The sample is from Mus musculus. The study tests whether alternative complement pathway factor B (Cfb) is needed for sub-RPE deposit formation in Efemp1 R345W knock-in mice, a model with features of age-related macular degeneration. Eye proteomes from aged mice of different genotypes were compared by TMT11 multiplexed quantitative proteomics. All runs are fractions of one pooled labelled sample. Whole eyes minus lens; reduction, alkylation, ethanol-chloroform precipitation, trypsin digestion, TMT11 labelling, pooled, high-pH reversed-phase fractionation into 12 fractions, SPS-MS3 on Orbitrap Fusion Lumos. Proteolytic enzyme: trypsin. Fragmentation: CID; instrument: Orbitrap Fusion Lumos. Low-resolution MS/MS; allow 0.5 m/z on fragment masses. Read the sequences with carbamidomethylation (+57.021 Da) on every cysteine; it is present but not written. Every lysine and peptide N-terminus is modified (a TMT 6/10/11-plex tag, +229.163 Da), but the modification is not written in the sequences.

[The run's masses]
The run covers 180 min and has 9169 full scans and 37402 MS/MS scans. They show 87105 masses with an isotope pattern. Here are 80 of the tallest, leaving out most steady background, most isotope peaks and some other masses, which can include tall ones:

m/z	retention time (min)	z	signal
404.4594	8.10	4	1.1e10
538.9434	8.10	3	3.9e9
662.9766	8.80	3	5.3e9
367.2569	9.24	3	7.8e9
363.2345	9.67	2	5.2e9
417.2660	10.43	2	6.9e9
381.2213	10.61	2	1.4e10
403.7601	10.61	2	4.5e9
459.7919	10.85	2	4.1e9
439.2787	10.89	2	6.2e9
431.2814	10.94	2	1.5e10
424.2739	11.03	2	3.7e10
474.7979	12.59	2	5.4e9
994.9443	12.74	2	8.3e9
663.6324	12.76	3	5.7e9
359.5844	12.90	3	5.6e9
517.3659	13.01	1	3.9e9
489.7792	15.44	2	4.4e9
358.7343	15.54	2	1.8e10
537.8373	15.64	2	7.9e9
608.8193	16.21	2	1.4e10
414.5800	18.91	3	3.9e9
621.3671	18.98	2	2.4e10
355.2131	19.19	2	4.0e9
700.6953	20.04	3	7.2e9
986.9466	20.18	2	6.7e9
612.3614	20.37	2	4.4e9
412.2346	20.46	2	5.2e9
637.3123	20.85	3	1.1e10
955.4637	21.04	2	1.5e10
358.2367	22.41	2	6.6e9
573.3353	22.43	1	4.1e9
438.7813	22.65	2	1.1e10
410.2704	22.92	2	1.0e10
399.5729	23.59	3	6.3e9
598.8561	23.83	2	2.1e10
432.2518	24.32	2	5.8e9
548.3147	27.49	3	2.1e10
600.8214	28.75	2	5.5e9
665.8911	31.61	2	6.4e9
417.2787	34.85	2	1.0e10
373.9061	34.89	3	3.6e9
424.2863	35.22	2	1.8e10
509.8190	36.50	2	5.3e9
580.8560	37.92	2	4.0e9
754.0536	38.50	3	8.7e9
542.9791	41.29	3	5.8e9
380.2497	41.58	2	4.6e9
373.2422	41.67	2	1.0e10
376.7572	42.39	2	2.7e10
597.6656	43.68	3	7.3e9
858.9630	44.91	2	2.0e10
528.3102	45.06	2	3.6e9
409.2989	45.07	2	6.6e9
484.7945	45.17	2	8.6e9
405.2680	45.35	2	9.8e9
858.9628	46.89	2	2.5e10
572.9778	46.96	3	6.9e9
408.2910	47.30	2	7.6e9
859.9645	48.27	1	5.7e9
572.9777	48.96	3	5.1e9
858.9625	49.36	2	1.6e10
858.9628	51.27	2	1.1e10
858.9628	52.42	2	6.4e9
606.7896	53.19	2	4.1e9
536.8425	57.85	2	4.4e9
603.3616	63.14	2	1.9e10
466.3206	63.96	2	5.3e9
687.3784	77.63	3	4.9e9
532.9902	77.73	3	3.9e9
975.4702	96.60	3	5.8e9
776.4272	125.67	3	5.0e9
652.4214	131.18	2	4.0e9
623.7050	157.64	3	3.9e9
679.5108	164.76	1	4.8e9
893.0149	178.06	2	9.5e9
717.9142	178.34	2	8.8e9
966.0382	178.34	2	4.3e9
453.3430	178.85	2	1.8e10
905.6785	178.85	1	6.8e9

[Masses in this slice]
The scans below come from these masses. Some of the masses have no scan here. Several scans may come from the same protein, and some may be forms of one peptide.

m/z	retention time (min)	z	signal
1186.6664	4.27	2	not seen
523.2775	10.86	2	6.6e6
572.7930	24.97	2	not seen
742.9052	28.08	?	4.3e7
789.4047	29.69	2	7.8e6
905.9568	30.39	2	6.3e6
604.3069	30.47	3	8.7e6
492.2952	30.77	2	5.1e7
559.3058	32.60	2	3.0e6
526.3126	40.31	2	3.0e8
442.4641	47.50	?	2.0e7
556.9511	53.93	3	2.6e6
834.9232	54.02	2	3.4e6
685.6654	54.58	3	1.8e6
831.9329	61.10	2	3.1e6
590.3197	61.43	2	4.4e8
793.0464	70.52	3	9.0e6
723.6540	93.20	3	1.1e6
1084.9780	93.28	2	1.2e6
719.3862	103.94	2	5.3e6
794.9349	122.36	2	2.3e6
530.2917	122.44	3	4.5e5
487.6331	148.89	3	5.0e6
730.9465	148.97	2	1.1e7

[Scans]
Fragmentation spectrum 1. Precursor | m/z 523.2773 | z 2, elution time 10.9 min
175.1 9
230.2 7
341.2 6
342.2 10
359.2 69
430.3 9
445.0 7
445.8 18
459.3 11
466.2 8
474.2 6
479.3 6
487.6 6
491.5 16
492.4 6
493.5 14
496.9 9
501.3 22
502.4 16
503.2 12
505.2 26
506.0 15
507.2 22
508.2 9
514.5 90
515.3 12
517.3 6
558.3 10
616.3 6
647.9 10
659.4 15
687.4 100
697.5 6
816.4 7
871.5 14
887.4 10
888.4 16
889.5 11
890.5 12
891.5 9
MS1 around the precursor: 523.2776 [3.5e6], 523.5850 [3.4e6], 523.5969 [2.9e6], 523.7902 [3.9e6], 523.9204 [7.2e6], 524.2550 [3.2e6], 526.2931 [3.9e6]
Best candidate: EAAGEPSR
How sure: confident, 99%
Protein: Scavenger receptor class F member 2 (Scarf2, P59222)
Fragment assignments: 175.1 -> y1+ | 341.2 -> y3-H2O+ | 342.2 -> y3-NH3+ | 359.2 -> y3+ | 430.3 -> b2+ | 501.3 -> b3+ | 514.5 -> precursor-H2O++ | 558.3 -> b4+ | 616.3 -> y6+ | 659.4 -> a5+ | 687.4 -> y7+ | 871.5 -> b7+

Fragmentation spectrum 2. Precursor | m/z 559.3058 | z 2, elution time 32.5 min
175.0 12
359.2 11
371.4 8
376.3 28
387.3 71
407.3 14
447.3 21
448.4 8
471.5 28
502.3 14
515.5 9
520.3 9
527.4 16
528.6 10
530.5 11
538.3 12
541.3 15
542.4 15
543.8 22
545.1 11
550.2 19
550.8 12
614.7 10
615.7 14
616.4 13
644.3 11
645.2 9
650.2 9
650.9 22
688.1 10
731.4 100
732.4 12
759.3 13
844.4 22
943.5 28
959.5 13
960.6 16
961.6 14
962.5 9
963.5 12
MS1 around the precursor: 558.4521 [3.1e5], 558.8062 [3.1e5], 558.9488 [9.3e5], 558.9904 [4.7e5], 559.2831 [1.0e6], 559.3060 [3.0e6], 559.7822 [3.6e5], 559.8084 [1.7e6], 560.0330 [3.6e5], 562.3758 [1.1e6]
Best candidate: EQEDIVR
How sure: probable, 95%
Protein: Intersectin-2 (Itsn2, Q9Z0R6)
Fragment assignments: 175.0 -> y1+ | 359.2 -> b1+ | 387.3 -> y3+ | 502.3 -> y4+ | 550.2 -> precursor-H2O++ | 616.4 -> b3+ | 731.4 -> b4+ | 732.4 -> b4+ 13C | 759.3 -> y6+ | 844.4 -> b5+ | 943.5 -> b6+

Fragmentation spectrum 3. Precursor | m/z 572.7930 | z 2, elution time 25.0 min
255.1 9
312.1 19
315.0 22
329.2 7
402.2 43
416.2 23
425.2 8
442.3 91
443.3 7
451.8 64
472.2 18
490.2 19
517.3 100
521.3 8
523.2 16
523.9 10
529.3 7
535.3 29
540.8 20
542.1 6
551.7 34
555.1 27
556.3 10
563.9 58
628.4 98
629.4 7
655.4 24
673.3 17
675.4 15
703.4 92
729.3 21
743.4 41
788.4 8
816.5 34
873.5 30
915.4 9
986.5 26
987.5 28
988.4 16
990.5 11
Best candidate: GDDGEIGPR
How sure: confident, 99%
Protein: Collagen alpha-2(XI) chain (Col11a2, Q64739)
Fragment assignments: 255.1 -> y2-NH3+ | 312.1 -> y3-NH3+ | 315.0 -> y6++ | 329.2 -> y3+ | 402.2 -> b2+ | 425.2 -> y4-NH3+ | 442.3 -> y4+ | 443.3 -> y4+ 13C | 517.3 -> b3+ | 563.9 -> precursor-H2O++ | 628.4 -> y6+ | 629.4 -> y6+ 13C | 675.4 -> a5+ | 703.4 -> b5+ | 743.4 -> y7+ | 788.4 -> a6+ | 816.5 -> b6+ | 873.5 -> b7+

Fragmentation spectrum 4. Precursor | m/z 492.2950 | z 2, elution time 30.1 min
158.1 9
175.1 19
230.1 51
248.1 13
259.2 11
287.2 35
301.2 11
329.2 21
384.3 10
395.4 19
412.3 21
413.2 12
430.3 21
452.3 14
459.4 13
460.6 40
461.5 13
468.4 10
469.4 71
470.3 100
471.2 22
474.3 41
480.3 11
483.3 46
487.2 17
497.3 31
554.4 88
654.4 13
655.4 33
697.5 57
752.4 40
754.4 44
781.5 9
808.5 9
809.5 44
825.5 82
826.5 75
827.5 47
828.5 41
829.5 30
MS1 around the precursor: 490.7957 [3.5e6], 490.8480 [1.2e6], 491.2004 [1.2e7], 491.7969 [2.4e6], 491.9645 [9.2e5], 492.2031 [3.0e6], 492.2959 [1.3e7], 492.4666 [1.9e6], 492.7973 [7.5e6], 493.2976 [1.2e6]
Best candidate: GPIGPTGR
How sure: confident, 98%
Protein: Collagen alpha-2(XI) chain (Col11a2, Q64739)
Fragment assignments: 158.1 -> y1-NH3+ | 175.1 -> y1+ | 259.2 -> a1+ | 287.2 -> b1+ | 384.3 -> b2+ | 412.3 -> y4-H2O+ | 430.3 -> y4+ | 469.4 -> a3+ | 480.3 -> b3-NH3+ | 483.3 -> precursor-H2O++ | 487.2 -> y5+ | 497.3 -> b3+ | 554.4 -> b4+ | 697.5 -> y7+ | 752.4 -> b6+ | 781.5 -> a7+ | 809.5 -> b7+

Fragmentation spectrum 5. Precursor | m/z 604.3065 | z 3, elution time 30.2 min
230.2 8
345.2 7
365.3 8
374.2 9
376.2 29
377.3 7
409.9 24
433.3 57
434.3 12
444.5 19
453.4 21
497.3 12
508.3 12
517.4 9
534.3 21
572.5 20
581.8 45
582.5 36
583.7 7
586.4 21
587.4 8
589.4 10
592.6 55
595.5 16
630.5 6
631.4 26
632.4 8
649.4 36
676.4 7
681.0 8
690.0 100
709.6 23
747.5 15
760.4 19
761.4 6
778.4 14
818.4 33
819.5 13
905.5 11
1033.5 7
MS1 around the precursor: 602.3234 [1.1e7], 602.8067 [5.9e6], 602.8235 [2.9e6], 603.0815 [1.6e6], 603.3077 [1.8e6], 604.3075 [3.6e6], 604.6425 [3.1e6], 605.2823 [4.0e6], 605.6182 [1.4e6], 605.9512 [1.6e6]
Best candidate: EDTTAASQEDTGK
How sure: confident, 99%
Protein: Smoothelin-like protein 1 (Smtnl1, Q99LM3)
Fragment assignments: 374.2 -> b5++ | 376.2 -> y1+ | 377.3 -> y1+ 13C | 409.9 -> b6++ | 433.3 -> y2+ | 434.3 -> y2+ 13C | 453.4 -> b7++ | 497.3 -> y7++ | 508.3 -> b8-H2O++ | 517.4 -> b8++ or y3-NH3+ | 534.3 -> y3+ | 581.8 -> b9++ | 630.5 -> b10-H2O++ | 631.4 -> y4-H2O+ | 649.4 -> y4+ | 676.4 -> b4+ | 681.0 -> b11-H2O++ | 690.0 -> b11++ | 709.6 -> b12-H2O++ | 747.5 -> b5+ | 760.4 -> y5-H2O+ | 778.4 -> y5+ | 818.4 -> b6+ | 819.5 -> b6+ 13C | 905.5 -> b7+ | 1033.5 -> b8+

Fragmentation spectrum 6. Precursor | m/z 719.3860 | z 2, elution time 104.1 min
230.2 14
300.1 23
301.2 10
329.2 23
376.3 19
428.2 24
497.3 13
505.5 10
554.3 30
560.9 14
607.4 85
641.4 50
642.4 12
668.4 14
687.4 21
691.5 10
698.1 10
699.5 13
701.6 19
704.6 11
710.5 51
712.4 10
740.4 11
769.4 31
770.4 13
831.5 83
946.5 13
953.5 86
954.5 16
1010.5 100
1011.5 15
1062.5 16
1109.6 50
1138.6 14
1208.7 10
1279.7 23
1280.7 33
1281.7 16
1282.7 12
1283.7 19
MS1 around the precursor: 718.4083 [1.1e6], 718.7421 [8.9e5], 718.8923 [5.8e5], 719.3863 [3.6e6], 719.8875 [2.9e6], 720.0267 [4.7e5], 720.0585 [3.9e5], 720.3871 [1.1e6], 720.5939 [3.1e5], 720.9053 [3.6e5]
Best candidate: VYDYYEK
How sure: confident, 99%
Protein: Alpha-2-macroglobulin-P (A2m, Q6GQT1)
Fragment assignments: 329.2 -> b1+ | 376.3 -> y1+ | 505.5 -> y2+ | 607.4 -> b3+ | 668.4 -> y3+ | 710.5 -> precursor-H2O++ | 831.5 -> y4+ | 946.5 -> y5+ | 1062.5 -> b6+ | 1109.6 -> y6+

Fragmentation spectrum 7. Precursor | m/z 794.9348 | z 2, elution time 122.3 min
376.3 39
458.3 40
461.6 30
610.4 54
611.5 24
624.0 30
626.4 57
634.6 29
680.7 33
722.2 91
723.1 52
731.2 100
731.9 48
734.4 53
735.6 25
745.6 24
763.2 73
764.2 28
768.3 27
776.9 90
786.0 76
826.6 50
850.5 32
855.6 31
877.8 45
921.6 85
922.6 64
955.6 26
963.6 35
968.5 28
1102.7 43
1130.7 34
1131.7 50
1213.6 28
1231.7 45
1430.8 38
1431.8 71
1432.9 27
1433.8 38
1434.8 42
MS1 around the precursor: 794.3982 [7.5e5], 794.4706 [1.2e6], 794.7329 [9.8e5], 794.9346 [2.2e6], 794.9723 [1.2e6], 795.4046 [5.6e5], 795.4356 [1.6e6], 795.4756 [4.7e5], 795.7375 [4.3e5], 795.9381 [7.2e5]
Best candidate: QEFESIYSK
How sure: confident, 99%
Protein: Recoverin (Rcvrn, P34057)
Fragment assignments: 376.3 -> y1+ | 626.4 -> y3+ | 786.0 -> precursor-H2O++ | 826.6 -> y5+ | 850.5 -> b5+ | 955.6 -> y6+ | 963.6 -> b6+ | 1102.7 -> y7+ | 1213.6 -> b8+ | 1231.7 -> y8+

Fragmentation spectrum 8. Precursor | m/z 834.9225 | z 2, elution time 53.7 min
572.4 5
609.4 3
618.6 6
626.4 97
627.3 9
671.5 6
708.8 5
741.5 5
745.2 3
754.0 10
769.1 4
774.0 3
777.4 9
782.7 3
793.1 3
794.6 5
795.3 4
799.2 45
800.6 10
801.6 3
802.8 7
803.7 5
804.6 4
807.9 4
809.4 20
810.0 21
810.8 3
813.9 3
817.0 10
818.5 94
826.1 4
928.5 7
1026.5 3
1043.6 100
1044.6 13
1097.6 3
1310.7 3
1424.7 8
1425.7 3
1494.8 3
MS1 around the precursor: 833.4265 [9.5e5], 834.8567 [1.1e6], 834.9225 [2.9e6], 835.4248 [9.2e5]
Best candidate: ENVVQEDPAGPER
How sure: confident, 99%
Protein: G-protein coupled receptor 179 (Gpr179, E9PY61)
Fragment assignments: 572.4 -> b3+ | 609.4 -> y6-NH3+ | 626.4 -> y6+ | 627.3 -> y6+ 13C | 671.5 -> b4+ | 741.5 -> y7+ | 826.1 -> precursor-H2O++ | 928.5 -> b6+ | 1026.5 -> b7-NH3+ | 1043.6 -> b7+ | 1044.6 -> b7+ 13C | 1097.6 -> y10+ | 1310.7 -> y12+ | 1494.8 -> b12+

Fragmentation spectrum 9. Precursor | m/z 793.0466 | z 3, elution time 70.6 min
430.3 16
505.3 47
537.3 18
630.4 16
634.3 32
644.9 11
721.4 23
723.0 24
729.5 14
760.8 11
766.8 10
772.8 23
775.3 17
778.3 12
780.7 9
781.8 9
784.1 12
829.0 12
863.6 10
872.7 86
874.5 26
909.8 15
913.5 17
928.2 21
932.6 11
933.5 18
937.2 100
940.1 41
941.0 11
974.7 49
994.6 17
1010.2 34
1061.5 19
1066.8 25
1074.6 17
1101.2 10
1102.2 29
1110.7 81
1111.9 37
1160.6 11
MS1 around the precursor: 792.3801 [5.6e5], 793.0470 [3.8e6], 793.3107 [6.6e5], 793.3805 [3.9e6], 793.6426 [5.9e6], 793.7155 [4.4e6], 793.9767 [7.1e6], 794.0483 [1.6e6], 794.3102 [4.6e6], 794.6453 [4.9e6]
Best candidate: CDESPNREVQSSEAEALAR
How sure: confident, 99%
Protein: GTP-binding protein Di-Ras2 (Diras2, Q5PR73)
Fragment assignments: 430.3 -> y4+ | 505.3 -> b2+ | 630.4 -> y6+ | 634.3 -> b3+ | 721.4 -> b4+ | 723.0 -> b10++ | 780.7 -> y14++ | 829.0 -> y15++ | 863.6 -> y16-H2O++ | 872.7 -> y16++ | 874.5 -> b13++ | 928.2 -> y17-H2O++ | 932.6 -> b6+ | 933.5 -> y9+ | 937.2 -> y17++ | 974.7 -> b15++ | 994.6 -> y18++ | 1010.2 -> b16++ | 1061.5 -> y10+ | 1066.8 -> b17++ | 1102.2 -> b18++ | 1160.6 -> y11+

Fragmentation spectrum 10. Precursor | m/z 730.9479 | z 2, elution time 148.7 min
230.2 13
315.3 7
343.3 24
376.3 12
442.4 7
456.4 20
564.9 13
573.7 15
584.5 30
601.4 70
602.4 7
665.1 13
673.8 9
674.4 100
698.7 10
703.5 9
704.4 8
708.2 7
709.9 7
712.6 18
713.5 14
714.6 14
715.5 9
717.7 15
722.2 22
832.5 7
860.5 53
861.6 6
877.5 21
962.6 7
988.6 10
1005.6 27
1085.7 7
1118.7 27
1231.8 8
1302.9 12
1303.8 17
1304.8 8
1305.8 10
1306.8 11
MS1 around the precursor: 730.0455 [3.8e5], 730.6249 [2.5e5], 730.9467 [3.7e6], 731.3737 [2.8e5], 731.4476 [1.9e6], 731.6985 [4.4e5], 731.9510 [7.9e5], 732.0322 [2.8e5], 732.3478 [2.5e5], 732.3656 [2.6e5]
Best candidate: LIQFEPQK
How sure: confident, 98%
Protein: Recoverin (Rcvrn, P34057)
Fragment assignments: 315.3 -> a1+ | 343.3 -> b1+ | 376.3 -> y1+ | 456.4 -> b2+ | 584.5 -> b3+ | 601.4 -> y3+ | 602.4 -> y3+ 13C | 703.5 -> a4+ | 722.2 -> precursor-H2O++ | 832.5 -> a5+ | 860.5 -> b5+ | 861.6 -> b5+ 13C | 877.5 -> y5+ | 988.6 -> y6-NH3+ | 1005.6 -> y6+ | 1085.7 -> b7+ | 1118.7 -> y7+

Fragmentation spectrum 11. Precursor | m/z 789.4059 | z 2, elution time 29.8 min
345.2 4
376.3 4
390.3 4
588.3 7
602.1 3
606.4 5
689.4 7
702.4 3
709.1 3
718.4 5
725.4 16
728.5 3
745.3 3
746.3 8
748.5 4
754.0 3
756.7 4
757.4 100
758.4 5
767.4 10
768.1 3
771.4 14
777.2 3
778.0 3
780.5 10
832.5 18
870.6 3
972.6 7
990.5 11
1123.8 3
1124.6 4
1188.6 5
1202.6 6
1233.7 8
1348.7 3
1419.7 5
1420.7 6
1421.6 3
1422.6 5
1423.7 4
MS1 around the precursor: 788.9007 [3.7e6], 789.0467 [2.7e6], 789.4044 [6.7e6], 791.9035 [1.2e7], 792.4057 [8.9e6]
Best candidate: DGGEGTPETEK
How sure: confident, 99%
Protein: G-protein coupled receptor 179 (Gpr179, E9PY61)
Fragment assignments: 345.2 -> b1+ | 376.3 -> y1+ | 588.3 -> b4+ | 606.4 -> y3+ | 728.5 -> b6-H2O+ | 746.3 -> b6+ | 780.5 -> precursor-H2O++ | 832.5 -> y5+ | 990.5 -> y7+ | 1202.6 -> b10+ | 1233.7 -> y10+

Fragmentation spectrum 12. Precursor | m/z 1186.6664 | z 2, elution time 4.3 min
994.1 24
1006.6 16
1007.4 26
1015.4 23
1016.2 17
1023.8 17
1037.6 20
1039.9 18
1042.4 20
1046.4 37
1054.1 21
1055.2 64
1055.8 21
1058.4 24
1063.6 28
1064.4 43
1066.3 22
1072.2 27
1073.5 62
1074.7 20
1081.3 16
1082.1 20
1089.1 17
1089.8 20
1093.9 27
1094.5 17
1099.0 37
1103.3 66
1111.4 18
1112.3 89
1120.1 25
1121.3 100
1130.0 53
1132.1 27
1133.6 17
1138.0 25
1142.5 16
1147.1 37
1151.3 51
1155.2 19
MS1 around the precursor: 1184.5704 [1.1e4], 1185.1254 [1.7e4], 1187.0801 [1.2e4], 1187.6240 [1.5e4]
Best candidate: unknown

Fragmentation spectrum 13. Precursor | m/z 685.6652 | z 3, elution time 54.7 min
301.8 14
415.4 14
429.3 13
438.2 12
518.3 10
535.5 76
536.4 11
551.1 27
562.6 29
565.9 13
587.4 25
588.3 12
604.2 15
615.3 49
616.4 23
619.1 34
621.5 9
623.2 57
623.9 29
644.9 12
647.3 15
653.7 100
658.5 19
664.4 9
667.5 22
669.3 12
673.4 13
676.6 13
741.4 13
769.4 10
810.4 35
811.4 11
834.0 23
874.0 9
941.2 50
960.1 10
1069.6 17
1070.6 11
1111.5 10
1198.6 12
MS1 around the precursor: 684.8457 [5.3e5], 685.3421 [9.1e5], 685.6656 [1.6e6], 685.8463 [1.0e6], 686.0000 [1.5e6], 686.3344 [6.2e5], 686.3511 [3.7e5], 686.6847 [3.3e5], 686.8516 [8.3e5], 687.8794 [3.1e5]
Best candidate: RSEGVVSGEDYEEVDR
How sure: confident, 99%
Protein: E3 ubiquitin-protein ligase ZNF598 (Znf598, Q80YR4)
Fragment assignments: 301.8 -> b3++ | 429.3 -> b6++ | 518.3 -> y4+ | 565.9 -> b9++ | 623.2 -> b10++ | 647.3 -> y5+ | 741.4 -> b5-NH3+ | 769.4 -> b12++ | 810.4 -> y6+ | 811.4 -> y6+ 13C | 834.0 -> b13++ | 941.2 -> b15++ | 1111.5 -> y9+ | 1198.6 -> y10+

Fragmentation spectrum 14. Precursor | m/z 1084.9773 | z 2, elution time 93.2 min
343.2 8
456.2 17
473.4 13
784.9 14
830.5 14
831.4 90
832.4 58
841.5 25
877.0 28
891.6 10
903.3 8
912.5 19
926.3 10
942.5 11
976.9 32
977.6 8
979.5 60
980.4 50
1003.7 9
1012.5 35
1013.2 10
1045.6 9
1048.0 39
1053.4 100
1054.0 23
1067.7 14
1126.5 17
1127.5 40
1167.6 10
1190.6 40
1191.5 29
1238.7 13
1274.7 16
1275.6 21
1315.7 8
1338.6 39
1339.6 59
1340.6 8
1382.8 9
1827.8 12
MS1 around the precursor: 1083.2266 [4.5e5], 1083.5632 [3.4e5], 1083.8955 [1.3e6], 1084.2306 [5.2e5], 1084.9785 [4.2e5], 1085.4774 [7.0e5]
Best candidate: DEELDPM(ox)DPSSYSDAPR
How sure: probable, 90%
Protein: Polyglutamine-binding protein 1 (Pqbp1, Q91VJ5)
Fragment assignments: 343.2 -> y3+ | 456.2 -> b2-H2O+ | 831.4 -> b5+ | 832.4 -> b5+ 13C | 979.5 -> y9+ | 1190.6 -> b8+ | 1191.5 -> b8+ 13C | 1338.6 -> y12+

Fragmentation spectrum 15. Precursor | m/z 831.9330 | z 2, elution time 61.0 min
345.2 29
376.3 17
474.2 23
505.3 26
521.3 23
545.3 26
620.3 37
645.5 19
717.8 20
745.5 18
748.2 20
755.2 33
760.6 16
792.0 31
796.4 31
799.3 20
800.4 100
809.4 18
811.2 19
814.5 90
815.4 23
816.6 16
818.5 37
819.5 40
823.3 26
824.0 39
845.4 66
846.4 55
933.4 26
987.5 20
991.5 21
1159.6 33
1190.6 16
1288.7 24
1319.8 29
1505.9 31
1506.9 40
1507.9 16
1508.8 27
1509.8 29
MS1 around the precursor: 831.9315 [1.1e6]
Best candidate: DEAQGDLAEEK
How sure: confident, 99%
Protein: Smoothelin-like protein 1 (Smtnl1, Q99LM3)
Fragment assignments: 345.2 -> b1+ | 376.3 -> y1+ | 474.2 -> b2+ | 505.3 -> y2+ | 545.3 -> b3+ | 645.5 -> a4+ | 818.5 -> y5+ | 845.4 -> b6+ | 933.4 -> y6+

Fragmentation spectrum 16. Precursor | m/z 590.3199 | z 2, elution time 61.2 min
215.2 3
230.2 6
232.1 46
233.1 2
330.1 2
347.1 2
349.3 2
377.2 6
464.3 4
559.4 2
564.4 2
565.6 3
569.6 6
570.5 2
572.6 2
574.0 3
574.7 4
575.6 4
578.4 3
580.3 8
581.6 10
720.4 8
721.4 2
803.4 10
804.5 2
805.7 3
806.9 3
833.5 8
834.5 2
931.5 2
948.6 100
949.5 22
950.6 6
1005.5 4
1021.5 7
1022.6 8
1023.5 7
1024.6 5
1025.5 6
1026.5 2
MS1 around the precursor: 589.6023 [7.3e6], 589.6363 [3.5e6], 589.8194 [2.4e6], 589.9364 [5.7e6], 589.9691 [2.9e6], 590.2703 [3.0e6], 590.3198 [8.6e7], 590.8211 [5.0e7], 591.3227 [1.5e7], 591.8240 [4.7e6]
Best candidate: FSQQLDGR
How sure: confident, 99%
Protein: Alpha-2-macroglobulin-P (A2m, Q6GQT1)
Fragment assignments: 215.2 -> y2-NH3+ | 232.1 -> y2+ | 330.1 -> y3-NH3+ | 347.1 -> y3+ | 349.3 -> a1+ | 377.2 -> b1+ | 464.3 -> b2+ | 564.4 -> a3+ | 581.6 -> precursor-H2O++ | 720.4 -> b4+ | 721.4 -> b4+ 13C | 803.4 -> y7+ | 804.5 -> y7+ 13C | 833.5 -> b5+ | 834.5 -> b5+ 13C | 931.5 -> b6-NH3+ | 948.6 -> b6+ | 949.5 -> b6+ 13C | 1005.5 -> b7+

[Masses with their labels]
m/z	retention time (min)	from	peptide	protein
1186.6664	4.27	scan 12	not assigned	-
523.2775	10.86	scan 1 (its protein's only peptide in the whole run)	EAAGEPSR	Scarf2 (rests on one peptide)
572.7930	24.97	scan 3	GDDGEIGPR	Col11a2
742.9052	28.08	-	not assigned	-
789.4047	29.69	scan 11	DGGEGTPETEK	Gpr179
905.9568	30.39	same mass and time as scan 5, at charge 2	EDTTAASQEDTGK	Smtnl1
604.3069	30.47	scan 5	EDTTAASQEDTGK	Smtnl1
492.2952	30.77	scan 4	GPIGPTGR	Col11a2
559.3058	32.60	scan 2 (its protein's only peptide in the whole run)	EQEDIVR	Itsn2 (rests on one peptide)
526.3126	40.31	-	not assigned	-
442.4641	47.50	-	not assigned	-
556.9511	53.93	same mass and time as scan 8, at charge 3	ENVVQEDPAGPER	Gpr179
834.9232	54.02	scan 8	ENVVQEDPAGPER	Gpr179
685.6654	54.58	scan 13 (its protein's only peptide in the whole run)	RSEGVVSGEDYEEVDR	Znf598 (rests on one peptide)
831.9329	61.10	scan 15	DEAQGDLAEEK	Smtnl1
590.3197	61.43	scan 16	FSQQLDGR	A2m
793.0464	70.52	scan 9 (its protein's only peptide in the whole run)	CDESPNREVQSSEAEALAR	Diras2 (rests on one peptide)
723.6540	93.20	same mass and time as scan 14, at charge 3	DEELDPM(ox)DPSSYSDAPR	Pqbp1
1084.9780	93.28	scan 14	DEELDPM(ox)DPSSYSDAPR	Pqbp1
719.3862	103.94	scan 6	VYDYYEK	A2m
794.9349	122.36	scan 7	QEFESIYSK	Rcvrn
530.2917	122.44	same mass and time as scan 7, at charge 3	QEFESIYSK	Rcvrn
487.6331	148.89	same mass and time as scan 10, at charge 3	LIQFEPQK	Rcvrn
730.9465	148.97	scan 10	LIQFEPQK	Rcvrn

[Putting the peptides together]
- Scans 3 and 4: 2 peptides of Collagen alpha-2(XI) chain (Col11a2, Q64739). These scans cover residues 592-600 and 1054-1061 of its 1736 residues.
- Scans 5 and 15: 2 peptides of Smoothelin-like protein 1 (Smtnl1, Q99LM3). These scans cover residues 89-99 and 103-115 of its 459 residues.
- Scans 6 and 16: 2 peptides of Alpha-2-macroglobulin-P (A2m, Q6GQT1). These scans cover residues 296-303 and 1449-1455 of its 1474 residues.
- Scans 7 and 10: 2 peptides of Recoverin (Rcvrn, P34057). These scans cover residues 47-55 and 185-192 of its 202 residues.
- Scans 8 and 11: 2 peptides of G-protein coupled receptor 179 (Gpr179, E9PY61). These scans cover residues 1010-1022 and 1110-1120 of its 2293 residues.